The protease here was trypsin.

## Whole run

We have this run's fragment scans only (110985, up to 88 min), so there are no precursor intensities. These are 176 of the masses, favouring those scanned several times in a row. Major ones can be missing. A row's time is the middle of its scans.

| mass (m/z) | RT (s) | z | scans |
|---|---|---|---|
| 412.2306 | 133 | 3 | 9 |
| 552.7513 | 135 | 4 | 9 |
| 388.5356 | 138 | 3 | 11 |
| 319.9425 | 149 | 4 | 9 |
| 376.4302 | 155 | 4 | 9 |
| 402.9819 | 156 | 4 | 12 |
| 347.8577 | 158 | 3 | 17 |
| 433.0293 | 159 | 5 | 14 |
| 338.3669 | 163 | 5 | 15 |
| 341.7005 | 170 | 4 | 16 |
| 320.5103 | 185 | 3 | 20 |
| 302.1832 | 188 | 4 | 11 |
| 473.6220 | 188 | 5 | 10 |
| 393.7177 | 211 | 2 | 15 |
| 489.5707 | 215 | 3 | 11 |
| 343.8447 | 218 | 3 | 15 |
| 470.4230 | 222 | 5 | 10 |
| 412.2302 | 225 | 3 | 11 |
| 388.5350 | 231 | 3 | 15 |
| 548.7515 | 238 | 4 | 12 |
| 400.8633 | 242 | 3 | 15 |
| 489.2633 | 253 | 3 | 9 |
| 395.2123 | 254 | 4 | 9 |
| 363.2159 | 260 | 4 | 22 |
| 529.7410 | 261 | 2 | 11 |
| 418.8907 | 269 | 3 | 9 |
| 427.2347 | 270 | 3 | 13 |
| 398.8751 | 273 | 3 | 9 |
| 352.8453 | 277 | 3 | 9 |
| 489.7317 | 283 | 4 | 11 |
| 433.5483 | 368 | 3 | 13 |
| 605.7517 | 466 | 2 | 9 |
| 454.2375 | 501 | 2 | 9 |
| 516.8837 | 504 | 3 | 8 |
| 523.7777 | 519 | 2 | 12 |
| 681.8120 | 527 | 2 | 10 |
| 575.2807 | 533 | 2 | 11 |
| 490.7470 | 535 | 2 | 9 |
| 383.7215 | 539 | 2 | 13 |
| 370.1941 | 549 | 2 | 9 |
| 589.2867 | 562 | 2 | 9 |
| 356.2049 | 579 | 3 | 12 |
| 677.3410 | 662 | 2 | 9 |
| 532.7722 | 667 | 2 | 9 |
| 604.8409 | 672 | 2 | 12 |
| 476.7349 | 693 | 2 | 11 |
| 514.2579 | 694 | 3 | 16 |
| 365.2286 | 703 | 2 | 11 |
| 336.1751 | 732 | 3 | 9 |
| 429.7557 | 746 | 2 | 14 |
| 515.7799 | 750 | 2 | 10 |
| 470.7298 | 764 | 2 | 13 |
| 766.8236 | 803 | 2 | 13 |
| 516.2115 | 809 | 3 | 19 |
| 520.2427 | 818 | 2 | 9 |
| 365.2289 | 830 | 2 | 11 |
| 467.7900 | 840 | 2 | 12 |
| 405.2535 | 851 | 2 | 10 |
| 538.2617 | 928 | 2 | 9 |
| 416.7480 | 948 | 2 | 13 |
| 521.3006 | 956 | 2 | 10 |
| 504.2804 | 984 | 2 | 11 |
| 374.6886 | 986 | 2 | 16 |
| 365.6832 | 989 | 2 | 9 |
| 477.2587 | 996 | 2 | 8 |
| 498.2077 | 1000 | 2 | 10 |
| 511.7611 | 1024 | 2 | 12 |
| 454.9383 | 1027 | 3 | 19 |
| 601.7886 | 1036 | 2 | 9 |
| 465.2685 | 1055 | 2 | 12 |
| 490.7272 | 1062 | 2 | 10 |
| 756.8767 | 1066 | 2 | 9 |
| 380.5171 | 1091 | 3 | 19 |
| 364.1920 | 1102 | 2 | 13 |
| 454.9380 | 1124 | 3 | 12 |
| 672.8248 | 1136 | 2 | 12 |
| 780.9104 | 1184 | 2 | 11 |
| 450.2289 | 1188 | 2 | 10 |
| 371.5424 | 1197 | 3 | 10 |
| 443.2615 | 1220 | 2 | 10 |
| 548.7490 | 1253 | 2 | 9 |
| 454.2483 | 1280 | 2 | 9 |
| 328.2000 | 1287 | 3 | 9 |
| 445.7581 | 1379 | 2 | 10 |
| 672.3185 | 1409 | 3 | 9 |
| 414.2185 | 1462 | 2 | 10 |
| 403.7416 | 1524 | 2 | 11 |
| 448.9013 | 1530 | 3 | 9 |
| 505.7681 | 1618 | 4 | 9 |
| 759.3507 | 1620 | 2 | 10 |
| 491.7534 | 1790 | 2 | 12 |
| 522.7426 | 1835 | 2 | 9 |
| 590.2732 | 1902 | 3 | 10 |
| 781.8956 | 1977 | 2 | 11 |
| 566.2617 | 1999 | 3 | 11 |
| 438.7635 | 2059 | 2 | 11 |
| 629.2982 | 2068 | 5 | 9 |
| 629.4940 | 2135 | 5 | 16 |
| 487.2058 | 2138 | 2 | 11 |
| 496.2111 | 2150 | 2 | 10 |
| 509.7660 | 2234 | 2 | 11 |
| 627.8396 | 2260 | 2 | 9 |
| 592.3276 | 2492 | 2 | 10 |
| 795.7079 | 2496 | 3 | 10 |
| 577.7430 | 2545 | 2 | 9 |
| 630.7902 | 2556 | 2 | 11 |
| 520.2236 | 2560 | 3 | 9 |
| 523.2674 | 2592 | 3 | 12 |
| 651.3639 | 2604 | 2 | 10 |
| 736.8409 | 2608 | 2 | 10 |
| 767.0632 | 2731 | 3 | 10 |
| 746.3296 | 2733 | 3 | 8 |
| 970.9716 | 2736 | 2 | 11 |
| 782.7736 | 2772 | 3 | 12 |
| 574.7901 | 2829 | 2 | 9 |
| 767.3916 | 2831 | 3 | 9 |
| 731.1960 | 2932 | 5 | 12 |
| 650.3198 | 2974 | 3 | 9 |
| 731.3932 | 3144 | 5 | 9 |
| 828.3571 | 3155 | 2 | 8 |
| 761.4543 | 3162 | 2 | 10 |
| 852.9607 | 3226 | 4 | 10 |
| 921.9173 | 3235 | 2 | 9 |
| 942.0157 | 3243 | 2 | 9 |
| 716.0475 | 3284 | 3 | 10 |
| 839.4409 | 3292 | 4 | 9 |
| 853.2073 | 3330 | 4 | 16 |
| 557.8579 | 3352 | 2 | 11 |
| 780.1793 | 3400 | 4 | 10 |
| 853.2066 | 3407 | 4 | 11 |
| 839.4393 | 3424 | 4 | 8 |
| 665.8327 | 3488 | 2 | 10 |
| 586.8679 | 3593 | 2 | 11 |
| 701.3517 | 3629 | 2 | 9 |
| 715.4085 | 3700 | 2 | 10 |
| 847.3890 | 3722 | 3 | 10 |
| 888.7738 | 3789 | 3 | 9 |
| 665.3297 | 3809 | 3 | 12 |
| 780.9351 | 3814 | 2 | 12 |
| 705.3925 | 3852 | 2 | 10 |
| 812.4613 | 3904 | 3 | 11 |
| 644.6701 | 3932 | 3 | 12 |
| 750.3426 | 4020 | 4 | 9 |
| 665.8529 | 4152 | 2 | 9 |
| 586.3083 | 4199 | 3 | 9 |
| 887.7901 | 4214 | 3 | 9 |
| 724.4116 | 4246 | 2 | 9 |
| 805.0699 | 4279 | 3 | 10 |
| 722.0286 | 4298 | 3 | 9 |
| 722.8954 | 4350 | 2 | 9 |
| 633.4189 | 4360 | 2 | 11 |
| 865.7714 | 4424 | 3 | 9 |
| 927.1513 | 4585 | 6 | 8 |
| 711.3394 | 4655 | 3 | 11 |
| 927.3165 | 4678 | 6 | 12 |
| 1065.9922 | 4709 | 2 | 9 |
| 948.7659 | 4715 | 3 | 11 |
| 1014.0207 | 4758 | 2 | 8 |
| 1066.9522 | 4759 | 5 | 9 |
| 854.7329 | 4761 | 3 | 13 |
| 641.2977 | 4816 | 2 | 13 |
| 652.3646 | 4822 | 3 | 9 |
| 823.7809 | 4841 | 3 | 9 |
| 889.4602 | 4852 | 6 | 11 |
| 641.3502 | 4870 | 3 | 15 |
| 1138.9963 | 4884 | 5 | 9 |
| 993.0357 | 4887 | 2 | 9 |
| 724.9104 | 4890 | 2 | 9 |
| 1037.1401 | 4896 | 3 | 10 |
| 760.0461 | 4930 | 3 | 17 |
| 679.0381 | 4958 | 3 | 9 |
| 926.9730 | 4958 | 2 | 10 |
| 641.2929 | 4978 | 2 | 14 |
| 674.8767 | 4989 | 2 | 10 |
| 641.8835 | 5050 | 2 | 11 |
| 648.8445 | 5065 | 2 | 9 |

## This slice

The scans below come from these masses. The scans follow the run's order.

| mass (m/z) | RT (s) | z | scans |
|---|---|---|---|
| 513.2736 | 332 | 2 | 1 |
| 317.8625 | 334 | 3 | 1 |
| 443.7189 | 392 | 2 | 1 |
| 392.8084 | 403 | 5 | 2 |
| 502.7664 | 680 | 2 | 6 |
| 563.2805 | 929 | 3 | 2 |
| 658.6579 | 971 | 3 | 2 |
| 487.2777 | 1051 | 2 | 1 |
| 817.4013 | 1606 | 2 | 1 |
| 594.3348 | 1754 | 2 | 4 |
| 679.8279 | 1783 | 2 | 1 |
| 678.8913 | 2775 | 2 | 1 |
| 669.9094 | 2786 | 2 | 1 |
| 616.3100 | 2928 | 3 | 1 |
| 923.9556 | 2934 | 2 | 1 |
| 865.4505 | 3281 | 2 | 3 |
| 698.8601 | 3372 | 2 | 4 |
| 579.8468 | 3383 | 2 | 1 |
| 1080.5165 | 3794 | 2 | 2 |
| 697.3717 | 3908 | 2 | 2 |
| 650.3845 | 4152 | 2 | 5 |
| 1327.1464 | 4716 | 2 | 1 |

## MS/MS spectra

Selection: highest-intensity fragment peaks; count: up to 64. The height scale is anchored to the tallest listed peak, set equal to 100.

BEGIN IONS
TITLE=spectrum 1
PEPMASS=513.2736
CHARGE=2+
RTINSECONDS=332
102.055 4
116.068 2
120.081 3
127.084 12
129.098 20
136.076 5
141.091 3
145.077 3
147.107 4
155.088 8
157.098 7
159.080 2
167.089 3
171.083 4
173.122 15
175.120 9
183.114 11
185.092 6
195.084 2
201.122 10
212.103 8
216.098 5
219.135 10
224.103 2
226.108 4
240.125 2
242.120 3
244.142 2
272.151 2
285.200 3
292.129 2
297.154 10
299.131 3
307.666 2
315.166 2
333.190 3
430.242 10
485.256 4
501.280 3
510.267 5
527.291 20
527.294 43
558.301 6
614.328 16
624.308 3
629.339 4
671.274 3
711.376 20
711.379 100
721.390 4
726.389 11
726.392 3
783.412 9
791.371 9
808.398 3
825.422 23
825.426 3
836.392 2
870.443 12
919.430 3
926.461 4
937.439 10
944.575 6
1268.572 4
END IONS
Assignments:
mz,ion
157.098,internal PS-CO
175.120,y1
183.114,b2-H2O
185.092,internal PS
201.122,b2
212.103,internal NP
216.098,internal TN
297.154,b3-H2O
307.666,y6^2+
315.166,b3
333.190,y3
430.242,y4
510.267,y5-NH3
527.294,y5
614.328,y6
711.379,y7
808.398,y8-NH3
825.422,y8
926.461,y9
Best hit: VTNPSPPSAR - high, 99%

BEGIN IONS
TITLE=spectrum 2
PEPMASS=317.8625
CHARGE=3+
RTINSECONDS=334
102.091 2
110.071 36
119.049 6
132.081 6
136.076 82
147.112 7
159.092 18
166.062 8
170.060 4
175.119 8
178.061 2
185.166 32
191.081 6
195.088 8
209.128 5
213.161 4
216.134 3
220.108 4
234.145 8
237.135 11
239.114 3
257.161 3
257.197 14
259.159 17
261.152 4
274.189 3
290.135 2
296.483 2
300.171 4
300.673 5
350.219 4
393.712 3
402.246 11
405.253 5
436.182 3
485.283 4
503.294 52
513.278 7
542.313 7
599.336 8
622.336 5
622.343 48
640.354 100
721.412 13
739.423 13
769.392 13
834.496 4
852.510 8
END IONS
Assignments:
mz,ion
110.071,immonium H
175.119,y1
185.166,a2
213.161,b2
237.135,internal VH
239.114,internal HT
257.161,y2-NH3
274.189,y2
350.219,internal LVH
402.246,y3
485.283,y4-H2O
503.294,y4
622.343,y5-H2O
640.354,y5
721.412,y6-H2O
739.423,y6
834.496,y7-H2O
852.510,y7
Best hit: VLVHTQVR - high, 99%

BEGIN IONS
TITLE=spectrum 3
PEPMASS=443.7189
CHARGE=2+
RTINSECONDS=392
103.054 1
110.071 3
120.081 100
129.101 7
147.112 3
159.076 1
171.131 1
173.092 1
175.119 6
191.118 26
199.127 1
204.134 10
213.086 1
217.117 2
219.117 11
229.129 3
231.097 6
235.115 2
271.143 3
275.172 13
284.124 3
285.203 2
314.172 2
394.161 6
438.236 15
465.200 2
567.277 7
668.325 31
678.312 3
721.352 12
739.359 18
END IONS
Assignments:
mz,ion
120.081,immonium F
129.101,y1-H2O
147.112,y1
173.092,internal AT
191.118,a2
204.134,y2
213.086,internal TE-H2O
231.097,internal TE
275.172,y3
394.161,internal TEY
438.236,y4
465.200,internal ATEY
567.277,y5
668.325,y6
721.352,y7-H2O
739.359,y7
Best hit: FATEYAGK - high, 99%

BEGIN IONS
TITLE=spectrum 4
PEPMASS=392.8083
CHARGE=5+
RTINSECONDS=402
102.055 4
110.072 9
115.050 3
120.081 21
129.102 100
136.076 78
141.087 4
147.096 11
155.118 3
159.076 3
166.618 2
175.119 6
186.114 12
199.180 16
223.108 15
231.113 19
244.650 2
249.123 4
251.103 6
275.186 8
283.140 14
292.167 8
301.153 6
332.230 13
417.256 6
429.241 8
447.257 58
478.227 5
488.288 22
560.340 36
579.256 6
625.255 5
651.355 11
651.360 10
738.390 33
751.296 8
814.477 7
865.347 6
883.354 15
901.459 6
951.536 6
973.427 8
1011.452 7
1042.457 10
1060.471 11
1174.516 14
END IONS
Assignments:
mz,ion
102.055,immonium E
110.072,immonium H
129.102,y1-H2O
136.076,immonium Y
166.618,y3^2+
292.167,b2
301.153,internal N(deam)GK
332.230,y3
447.257,y4
478.227,b4
560.340,y5
973.427,b9
1042.457,b10-H2O
1060.471,b10
1174.516,b11
Best hit: YKGEVSHDGSNLIIN(deam)GKK - low, 40%

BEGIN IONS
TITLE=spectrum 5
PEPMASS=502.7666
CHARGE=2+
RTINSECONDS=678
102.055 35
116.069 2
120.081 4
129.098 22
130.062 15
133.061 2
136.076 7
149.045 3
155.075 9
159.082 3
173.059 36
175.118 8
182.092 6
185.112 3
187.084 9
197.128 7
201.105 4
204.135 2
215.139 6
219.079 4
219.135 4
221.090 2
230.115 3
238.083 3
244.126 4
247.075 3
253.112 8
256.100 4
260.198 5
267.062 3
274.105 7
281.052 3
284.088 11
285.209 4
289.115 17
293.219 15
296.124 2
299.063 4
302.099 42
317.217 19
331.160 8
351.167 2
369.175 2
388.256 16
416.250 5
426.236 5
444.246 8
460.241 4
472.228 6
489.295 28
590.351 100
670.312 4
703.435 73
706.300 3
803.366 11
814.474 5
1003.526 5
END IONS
Assignments:
mz,ion
102.055,immonium E
173.059,b2
197.128,internal IT-H2O
215.139,internal IT
230.115,internal TAG
260.198,y2
274.105,a3
284.088,b3-H2O
302.099,b3
317.217,y3
331.160,internal TTAG
388.256,y4
590.351,y6
670.312,b7-H2O
703.435,y7
814.474,y8-H2O
Best hit: DGEITTAGIK - high, 99%

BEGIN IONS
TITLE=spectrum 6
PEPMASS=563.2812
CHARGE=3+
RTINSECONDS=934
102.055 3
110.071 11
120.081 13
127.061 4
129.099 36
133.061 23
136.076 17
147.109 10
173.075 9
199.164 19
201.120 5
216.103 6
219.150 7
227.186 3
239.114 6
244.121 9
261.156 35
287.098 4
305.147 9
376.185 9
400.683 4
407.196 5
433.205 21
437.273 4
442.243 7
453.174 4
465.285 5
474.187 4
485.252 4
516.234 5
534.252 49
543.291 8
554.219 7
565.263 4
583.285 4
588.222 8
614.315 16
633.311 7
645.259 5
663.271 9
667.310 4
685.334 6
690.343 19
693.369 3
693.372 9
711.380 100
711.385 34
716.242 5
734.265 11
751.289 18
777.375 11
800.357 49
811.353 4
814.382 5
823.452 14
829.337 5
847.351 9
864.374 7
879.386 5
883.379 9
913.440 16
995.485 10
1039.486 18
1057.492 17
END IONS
Assignments:
mz,ion
102.055,immonium E
110.071,immonium H
136.076,immonium Y
442.243,y4
474.187,b4
543.291,y5
588.222,b5
614.315,y6
693.369,y7-H2O
711.380,y7
734.265,b6-NH3
751.289,b6
847.351,b7-NH3
864.374,b7
1057.492,b9-NH3
Best hit: TNEENYLIPATHGTK - high, 99%
Apparently also in the isolation window: VFTHEADLSGVTGDNK [z=3] - y2 261.156, y3 376.185, y4 433.205, b4 485.252, y5 534.252, b6 685.334, y7 690.343, y8 777.375, b7 800.357, b8 913.440

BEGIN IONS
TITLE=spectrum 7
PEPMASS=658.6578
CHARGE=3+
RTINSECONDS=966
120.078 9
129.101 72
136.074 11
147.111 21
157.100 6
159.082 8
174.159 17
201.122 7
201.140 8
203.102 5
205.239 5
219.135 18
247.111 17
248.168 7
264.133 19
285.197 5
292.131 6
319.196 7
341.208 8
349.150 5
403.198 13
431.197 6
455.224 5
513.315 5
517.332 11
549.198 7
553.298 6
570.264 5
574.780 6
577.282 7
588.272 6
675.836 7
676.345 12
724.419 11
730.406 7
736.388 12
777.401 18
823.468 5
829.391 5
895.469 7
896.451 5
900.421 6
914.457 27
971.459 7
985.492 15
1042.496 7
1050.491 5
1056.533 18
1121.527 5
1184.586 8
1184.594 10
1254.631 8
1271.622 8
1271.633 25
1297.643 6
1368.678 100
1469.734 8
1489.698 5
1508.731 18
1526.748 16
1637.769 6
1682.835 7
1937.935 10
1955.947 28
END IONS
Assignments:
mz,ion
129.101,y1-H2O
136.074,immonium Y
147.111,y1
201.122,internal TV
264.133,a2
292.131,b2
319.196,y3
349.150,b3
431.197,b4-NH3
455.224,internal PSGAAA
577.282,y5
588.272,b6-H2O
675.836,y14-H2O^2+
676.345,y6
777.401,y7
829.391,b9-H2O
896.451,y8-H2O
900.421,b10-H2O
914.457,y8
971.459,b11-H2O
985.492,y9
1042.496,b12-H2O
1056.533,y10
1184.594,y12
1271.622,y13
1368.678,y14
1469.734,y15
1508.731,b16-H2O
1526.748,b16
1637.769,b17-H2O
1682.835,y18
Best hit: QYGVGTPSGAAAHTVEEATK - high, 99%

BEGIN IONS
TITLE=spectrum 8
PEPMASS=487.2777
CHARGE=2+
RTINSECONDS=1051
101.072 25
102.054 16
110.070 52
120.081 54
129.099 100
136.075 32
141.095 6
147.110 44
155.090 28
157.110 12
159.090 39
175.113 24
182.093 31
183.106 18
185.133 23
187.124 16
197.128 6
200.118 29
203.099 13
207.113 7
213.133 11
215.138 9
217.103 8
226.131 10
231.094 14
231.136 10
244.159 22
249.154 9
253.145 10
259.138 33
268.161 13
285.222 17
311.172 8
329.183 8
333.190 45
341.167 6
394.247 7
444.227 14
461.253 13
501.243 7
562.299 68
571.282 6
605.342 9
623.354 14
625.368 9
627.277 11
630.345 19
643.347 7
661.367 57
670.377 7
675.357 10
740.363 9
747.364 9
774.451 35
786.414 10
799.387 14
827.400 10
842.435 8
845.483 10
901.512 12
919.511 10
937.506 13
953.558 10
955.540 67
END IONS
Assignments:
mz,ion
101.072,a1
147.110,y1
159.090,immonium W
182.093,b2-H2O
311.172,internal VTQ-H2O
329.183,internal VTQ
333.190,y2
394.247,b4-H2O
444.227,y3-NH3
461.253,y3
562.299,y4
623.354,b6-H2O
643.347,y5-H2O
661.367,y5
774.451,y6
845.483,y7
Best hit: QAIVTQWK - high, 99%

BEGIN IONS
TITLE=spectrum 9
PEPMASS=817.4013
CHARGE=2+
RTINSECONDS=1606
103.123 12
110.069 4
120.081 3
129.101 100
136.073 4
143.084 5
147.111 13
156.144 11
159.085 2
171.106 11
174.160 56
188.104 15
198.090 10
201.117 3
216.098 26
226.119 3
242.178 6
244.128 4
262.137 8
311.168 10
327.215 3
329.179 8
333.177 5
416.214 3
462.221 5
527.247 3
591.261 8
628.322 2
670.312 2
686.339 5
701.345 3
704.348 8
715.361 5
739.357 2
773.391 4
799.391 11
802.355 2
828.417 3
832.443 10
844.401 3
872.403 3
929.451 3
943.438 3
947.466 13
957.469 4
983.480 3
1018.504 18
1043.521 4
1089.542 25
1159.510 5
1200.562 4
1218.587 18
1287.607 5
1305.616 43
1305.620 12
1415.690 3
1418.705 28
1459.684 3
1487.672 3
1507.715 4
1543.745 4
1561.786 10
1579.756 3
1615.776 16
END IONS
Assignments:
mz,ion
129.101,y1-H2O
147.111,y1
188.104,a2
198.090,b2-H2O
216.098,b2
244.128,y2-H2O
262.137,y2
311.168,b3-H2O
329.179,b3
333.177,y3
416.214,b4
462.221,y4
527.247,b5-H2O
591.261,y5
670.312,b7-NH3
686.339,y6-H2O
701.345,y13-NH3^2+
704.348,y6
802.355,b8
832.443,y7
929.451,y8-H2O
947.466,y8
1018.504,y9
1043.521,b10
1089.542,y10
1200.562,y11-H2O
1218.587,y11
1287.607,y12-H2O
1305.616,y12
1418.705,y13
1459.684,a14
1487.672,b14
Best hit: NTLSEAADKIEEADK - high, 99%

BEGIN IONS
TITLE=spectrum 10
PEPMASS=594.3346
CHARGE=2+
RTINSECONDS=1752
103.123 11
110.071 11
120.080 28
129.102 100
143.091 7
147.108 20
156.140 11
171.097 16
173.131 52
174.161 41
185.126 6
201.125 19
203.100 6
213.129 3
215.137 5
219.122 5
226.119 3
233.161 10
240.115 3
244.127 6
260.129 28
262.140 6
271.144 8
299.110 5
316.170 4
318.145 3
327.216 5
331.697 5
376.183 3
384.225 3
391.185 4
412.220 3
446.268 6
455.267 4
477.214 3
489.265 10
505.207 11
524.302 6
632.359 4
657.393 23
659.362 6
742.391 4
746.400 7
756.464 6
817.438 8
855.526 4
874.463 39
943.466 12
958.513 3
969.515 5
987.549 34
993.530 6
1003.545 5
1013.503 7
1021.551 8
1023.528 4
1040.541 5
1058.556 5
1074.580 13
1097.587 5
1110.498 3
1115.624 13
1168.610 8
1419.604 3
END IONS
Assignments:
mz,ion
129.102,y1-H2O
173.131,a2
201.125,b2
244.127,y2-H2O
262.140,y2
446.268,y4
632.359,y6
746.400,y7
817.438,y8
874.463,y9
987.549,y10
1023.528,b11-H2O
1074.580,y11
Best hit: ISIGANSVLADK - high, 99%

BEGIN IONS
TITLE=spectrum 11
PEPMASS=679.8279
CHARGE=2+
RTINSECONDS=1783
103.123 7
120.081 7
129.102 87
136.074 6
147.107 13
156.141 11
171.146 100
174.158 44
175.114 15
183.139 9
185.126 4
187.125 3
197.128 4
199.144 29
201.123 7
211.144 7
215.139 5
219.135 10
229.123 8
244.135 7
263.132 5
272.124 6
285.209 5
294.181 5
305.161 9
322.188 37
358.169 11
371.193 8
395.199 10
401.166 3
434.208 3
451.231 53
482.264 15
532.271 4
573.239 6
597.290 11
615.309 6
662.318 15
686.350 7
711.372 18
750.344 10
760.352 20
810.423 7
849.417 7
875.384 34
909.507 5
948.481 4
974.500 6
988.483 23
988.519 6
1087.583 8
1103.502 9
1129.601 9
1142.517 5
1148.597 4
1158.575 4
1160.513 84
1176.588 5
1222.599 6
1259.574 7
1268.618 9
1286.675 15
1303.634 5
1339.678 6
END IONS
Assignments:
mz,ion
120.081,immonium F
129.102,y1-H2O
136.074,immonium Y
171.146,a2
199.144,b2
272.124,internal VGD
294.181,y2
371.193,b4
401.166,internal GDID
482.264,y4
597.290,y5
760.352,y6
875.384,y7
1103.502,y9
1142.517,y10-H2O
1160.513,y10
1259.574,y11
Best hit: VVGDIDYDSTFK - high, 99%

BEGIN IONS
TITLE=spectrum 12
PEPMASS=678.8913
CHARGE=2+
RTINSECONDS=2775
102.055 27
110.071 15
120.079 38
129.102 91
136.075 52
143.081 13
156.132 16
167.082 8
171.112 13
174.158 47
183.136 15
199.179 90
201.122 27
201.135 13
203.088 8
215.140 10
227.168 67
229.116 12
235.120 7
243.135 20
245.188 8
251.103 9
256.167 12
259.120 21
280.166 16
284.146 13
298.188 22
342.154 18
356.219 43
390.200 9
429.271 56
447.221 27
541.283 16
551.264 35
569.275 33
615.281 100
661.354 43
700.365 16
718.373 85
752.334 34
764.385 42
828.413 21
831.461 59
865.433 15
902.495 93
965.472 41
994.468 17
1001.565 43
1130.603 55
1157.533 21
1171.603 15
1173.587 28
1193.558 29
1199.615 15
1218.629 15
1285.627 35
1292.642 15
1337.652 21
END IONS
Assignments:
mz,ion
102.055,immonium E
129.102,y1-H2O
199.179,a2
356.219,b3
390.200,y3
447.221,y4
661.354,y6
700.365,y7-H2O
718.373,y7
831.461,y8
902.495,y9
1001.565,y10
1130.603,y11
Best hit: LLEVALGTLGNEK - high, 99%

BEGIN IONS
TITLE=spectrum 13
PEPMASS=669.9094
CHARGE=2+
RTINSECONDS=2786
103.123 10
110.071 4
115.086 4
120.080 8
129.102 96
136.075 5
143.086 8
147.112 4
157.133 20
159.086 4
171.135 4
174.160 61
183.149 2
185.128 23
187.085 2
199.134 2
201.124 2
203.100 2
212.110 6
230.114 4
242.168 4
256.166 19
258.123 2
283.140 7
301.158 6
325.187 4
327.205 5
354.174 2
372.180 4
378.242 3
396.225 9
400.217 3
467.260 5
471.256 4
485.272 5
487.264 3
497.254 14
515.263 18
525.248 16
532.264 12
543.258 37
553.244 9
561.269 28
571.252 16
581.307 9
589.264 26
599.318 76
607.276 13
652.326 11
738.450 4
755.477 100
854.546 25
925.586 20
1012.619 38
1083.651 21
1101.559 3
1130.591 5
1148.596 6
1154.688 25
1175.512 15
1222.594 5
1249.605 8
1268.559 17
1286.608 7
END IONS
Assignments:
mz,ion
157.133,a2
185.128,b2
230.114,internal AAS
256.166,b3
327.205,b4
378.242,y7^2+
396.225,b5-H2O
467.260,b6-H2O
485.272,b6
738.450,y7-NH3
755.477,y7
854.546,y8
925.586,y9
1012.619,y10
1083.651,y11
1154.688,y12
Best hit: AIAASAVPSLVLAR - fairly high, 90%

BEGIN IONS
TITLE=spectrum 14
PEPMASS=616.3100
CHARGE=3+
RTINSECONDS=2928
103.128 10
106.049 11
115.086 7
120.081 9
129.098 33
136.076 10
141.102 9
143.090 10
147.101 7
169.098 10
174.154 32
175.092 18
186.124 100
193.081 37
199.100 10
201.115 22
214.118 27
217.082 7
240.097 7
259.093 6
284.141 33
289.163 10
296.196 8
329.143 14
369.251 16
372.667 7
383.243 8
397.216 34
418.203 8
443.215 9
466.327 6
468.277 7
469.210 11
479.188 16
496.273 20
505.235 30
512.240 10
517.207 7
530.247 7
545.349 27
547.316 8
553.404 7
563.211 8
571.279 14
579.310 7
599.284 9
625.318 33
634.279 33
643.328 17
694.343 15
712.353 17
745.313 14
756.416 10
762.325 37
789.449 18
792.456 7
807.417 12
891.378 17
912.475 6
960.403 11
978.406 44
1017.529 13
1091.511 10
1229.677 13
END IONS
Assignments:
mz,ion
289.163,y2
296.196,b3-H2O
372.667,y6-H2O^2+
418.203,y3
443.215,internal LAEE
496.273,b5-H2O
505.235,y4
625.318,b6-H2O
634.279,y5
643.328,b6
745.313,y6-NH3
756.416,b7
762.325,y6
891.378,y7
960.403,y8-H2O
978.406,y8
1091.511,y9
Best hit: LSLAEEILSEQESENR - fairly high, 90%

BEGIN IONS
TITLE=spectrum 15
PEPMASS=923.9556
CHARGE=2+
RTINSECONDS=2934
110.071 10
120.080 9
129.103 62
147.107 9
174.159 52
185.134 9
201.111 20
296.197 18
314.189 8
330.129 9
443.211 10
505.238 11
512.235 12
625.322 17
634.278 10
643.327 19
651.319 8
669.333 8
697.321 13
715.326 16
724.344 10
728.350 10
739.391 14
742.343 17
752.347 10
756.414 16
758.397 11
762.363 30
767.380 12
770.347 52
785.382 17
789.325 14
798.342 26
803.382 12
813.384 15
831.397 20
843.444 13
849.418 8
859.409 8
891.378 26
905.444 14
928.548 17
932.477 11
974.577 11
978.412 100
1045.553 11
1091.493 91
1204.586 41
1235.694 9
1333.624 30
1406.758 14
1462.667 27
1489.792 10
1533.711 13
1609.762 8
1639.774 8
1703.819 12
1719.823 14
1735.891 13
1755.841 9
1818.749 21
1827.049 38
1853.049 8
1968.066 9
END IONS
Same neutral mass as scan 14, in a different charge state and at about the same time. Shared peaks include scan 14's b6, b7, y4, y5, y7, y8 and y9.
Assignments:
mz,ion
296.197,b3-H2O
330.129,internal AEE
443.211,internal LAEE
505.238,y4
625.322,b6-H2O
634.278,y5
643.327,b6
756.414,b7
891.378,y7
978.412,y8
1091.493,y9
1204.586,y10
1333.624,y11
1462.667,y12
1533.711,y13
Best hit: LSLAEEILSEQESENR - high, 99%

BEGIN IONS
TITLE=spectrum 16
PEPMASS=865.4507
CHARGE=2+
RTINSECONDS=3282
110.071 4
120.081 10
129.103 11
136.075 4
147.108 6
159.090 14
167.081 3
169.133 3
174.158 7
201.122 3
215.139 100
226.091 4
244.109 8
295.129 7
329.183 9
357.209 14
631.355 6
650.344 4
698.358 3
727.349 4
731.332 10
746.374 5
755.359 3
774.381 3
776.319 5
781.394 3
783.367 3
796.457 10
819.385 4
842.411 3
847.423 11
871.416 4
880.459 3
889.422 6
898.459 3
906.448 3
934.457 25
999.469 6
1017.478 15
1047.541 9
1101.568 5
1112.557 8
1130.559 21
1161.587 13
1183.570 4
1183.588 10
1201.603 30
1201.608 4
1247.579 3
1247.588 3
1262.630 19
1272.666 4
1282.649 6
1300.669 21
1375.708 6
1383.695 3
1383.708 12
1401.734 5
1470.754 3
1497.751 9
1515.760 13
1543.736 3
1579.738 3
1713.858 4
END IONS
Assignments:
mz,ion
110.071,immonium H
120.081,immonium F
201.122,internal VT
215.139,y2
329.183,y3
871.416,b7-H2O
889.422,b7
999.469,b8-H2O
1017.478,b8
1112.557,b9-H2O
1130.559,b9
1183.588,b10-H2O
1201.603,b10
1282.649,b11-H2O
1300.669,b11
1383.708,b12-H2O
1497.751,b13-H2O
1515.760,b13
Best hit: ENLFFTHQLAVTNPV - high, 99%

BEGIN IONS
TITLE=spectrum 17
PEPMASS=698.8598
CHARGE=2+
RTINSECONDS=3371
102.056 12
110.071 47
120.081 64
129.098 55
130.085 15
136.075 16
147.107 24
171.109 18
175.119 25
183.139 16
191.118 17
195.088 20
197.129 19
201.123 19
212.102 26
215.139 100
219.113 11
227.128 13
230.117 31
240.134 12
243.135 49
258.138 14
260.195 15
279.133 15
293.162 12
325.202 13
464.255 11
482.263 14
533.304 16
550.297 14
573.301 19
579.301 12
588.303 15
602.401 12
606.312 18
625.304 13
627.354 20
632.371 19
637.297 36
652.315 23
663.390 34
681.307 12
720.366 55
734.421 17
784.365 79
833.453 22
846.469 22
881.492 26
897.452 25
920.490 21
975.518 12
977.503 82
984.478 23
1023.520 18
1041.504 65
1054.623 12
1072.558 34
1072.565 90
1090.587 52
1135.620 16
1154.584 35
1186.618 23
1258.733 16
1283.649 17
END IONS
Assignments:
mz,ion
102.056,a1
120.081,immonium F
175.119,y1
215.139,a2
243.135,b2
482.263,b5-H2O
573.301,y5-CH4SO
637.297,y5
720.366,y6-CH4SO
784.365,y6
833.453,y7-CH4SO
897.452,y7
920.490,y8-CH4SO
977.503,y9-CH4SO
984.478,y8
1041.504,y9
1090.587,y10-CH4SO
1154.584,y10
Best hit: EILGSIFSM(ox)VER - high, 99%

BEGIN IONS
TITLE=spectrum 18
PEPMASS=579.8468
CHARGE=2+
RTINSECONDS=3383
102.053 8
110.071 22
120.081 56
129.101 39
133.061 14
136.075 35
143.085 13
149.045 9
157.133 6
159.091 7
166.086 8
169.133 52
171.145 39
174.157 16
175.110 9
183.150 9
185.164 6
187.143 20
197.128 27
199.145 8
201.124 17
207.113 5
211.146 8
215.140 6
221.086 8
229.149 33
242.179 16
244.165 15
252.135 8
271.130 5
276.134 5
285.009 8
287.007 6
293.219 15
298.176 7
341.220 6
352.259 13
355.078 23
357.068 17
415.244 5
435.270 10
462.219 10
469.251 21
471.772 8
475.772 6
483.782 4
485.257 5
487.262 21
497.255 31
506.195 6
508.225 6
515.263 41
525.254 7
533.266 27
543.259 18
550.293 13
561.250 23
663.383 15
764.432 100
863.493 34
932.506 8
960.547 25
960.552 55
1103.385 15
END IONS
Assignments:
mz,ion
120.081,immonium F
199.145,b2
298.176,internal PVT
435.270,y3
471.772,y8-H2O^2+
533.266,y4-NH3
550.293,y4
663.383,y5
764.432,y6
863.493,y7
960.552,y8
Best hit: VVPVTIDIFR - high, 99%

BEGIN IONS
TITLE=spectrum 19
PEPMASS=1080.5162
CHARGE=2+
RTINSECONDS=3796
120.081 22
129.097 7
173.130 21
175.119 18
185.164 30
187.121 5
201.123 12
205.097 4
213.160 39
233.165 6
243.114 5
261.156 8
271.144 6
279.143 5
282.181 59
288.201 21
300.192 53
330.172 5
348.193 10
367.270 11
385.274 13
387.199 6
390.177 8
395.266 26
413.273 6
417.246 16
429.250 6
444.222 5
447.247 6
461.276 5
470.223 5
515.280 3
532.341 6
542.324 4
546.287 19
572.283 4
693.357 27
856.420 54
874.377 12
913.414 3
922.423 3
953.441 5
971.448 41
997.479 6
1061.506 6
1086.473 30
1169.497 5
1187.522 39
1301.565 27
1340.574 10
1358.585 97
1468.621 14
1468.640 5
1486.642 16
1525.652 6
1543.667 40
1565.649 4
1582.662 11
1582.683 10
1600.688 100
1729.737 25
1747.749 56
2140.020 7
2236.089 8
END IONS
Assignments:
mz,ion
120.081,immonium F
173.130,internal SI-CO
175.119,y1
185.164,a2
201.123,internal SI
205.097,internal FG
213.160,b2
282.181,b3-H2O
288.201,y2
300.192,b3
348.193,internal SIF
390.177,internal FGGQ
395.266,b4-H2O
413.273,b4
417.246,y3
546.287,y4
693.357,y5
856.420,y6
874.377,y15^2+
953.441,y7-H2O
971.448,y7
1086.473,y8
1187.522,y9
1301.565,y10
1340.574,y11-H2O
1358.585,y11
1468.640,y12-H2O
1486.642,y12
1525.652,y13-H2O
1543.667,y13
1582.683,y14-H2O
1600.688,y14
1729.737,y15-H2O
1747.749,y15
Best hit: LVSIFGGQGNTDDYFEELR - high, 99%

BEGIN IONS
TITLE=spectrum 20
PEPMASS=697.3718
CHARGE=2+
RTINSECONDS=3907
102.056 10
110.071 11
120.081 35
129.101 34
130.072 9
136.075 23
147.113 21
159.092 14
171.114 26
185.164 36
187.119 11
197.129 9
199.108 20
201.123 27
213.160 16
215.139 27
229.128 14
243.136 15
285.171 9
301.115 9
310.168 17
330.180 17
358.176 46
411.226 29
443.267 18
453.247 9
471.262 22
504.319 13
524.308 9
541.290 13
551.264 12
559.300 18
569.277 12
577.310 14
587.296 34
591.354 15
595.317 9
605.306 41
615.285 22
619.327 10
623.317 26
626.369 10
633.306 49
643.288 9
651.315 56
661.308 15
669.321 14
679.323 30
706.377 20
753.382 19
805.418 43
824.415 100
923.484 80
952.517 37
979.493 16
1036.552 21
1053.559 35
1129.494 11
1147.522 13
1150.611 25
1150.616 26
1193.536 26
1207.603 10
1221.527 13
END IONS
Assignments:
mz,ion
120.081,immonium F
129.101,y1-H2O
136.075,immonium Y
147.113,y1
301.115,internal AND
330.180,a3
358.176,b3
411.226,y3
443.267,a4
453.247,b4-H2O
471.262,b4
524.308,y4
753.382,y6
824.415,y7
923.484,y8
Best hit: (pyro)-QFVIVANDITYK - high, 99%

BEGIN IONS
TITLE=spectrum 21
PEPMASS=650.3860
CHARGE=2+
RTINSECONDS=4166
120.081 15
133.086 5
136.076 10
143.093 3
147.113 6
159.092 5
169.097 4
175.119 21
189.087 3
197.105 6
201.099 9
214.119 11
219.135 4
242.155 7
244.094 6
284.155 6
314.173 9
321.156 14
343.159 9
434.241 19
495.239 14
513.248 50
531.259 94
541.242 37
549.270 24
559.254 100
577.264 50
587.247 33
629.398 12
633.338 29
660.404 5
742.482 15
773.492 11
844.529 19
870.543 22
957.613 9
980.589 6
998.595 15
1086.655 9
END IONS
Assignments:
mz,ion
147.113,y1
159.092,immonium W
214.119,b2
343.159,b3
434.241,y3
660.404,y5
773.492,y6
844.529,y7
957.613,y8
1086.655,y9
Best hit: VNELALLITWK - fairly high, 90%
Apparently also in the isolation window: TSLQQLIEVLR [z=2] - y1 175.119, b2 189.087, y5 629.398, y6 742.482, y7 870.543, y8 998.595

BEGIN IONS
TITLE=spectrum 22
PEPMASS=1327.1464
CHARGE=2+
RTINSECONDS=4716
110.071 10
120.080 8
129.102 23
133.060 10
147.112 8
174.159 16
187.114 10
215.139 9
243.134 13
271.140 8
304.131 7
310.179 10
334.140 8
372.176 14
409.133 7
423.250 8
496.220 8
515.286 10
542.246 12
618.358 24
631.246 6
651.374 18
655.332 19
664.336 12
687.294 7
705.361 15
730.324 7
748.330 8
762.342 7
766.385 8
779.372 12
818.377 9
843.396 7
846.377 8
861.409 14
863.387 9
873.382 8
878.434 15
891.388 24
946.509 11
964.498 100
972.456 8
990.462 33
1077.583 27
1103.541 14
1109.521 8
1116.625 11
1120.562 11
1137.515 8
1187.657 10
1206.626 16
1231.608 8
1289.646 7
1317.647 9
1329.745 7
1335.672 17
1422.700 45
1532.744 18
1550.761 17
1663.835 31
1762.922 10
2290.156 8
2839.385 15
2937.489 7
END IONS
Assignments:
mz,ion
120.080,immonium F
129.102,y1-H2O
147.112,y1
215.139,a2
243.134,b2
310.179,y2
334.140,internal EFG
372.176,b3
542.246,internal PTDVE
651.374,y5
655.332,internal PTDVEL
687.294,b6-H2O
766.385,y6
873.382,b7-H2O
891.388,b7
964.498,y8
972.456,b8-H2O
990.462,b8
1077.583,y9
1103.541,b9
1206.626,y10
1231.608,b10
1317.647,y11-H2O
1335.672,y11
1422.700,y12
1532.744,y13-H2O
1550.761,y13
1663.835,y14
1762.922,y15
Best hit: LEEFGEWVLQSEELPTDVELYK - high, 99%

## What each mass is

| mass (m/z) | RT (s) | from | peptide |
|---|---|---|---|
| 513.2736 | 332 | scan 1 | VTNPSPPSAR |
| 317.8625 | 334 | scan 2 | VLVHTQVR |
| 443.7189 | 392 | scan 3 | FATEYAGK |
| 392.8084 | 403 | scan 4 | YKGEVSHDGSNLIIN(deam)GKK (only a guess) |
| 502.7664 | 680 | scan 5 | DGEITTAGIK |
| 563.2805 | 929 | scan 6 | TNEENYLIPATHGTK |
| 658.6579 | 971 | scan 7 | QYGVGTPSGAAAHTVEEATK |
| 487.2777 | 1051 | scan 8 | QAIVTQWK |
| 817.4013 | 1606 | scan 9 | NTLSEAADKIEEADK |
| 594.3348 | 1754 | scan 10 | ISIGANSVLADK |
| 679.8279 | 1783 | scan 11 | VVGDIDYDSTFK |
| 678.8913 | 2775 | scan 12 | LLEVALGTLGNEK |
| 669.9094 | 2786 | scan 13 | AIAASAVPSLVLAR |
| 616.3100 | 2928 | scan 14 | LSLAEEILSEQESENR |
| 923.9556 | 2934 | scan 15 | LSLAEEILSEQESENR |
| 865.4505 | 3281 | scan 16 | ENLFFTHQLAVTNPV |
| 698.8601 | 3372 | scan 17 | EILGSIFSM(ox)VER |
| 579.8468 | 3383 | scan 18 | VVPVTIDIFR |
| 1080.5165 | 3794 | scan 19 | LVSIFGGQGNTDDYFEELR |
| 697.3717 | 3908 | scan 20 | (pyro)-QFVIVANDITYK |
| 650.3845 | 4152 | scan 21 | VNELALLITWK |
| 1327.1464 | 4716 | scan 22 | LEEFGEWVLQSEELPTDVELYK |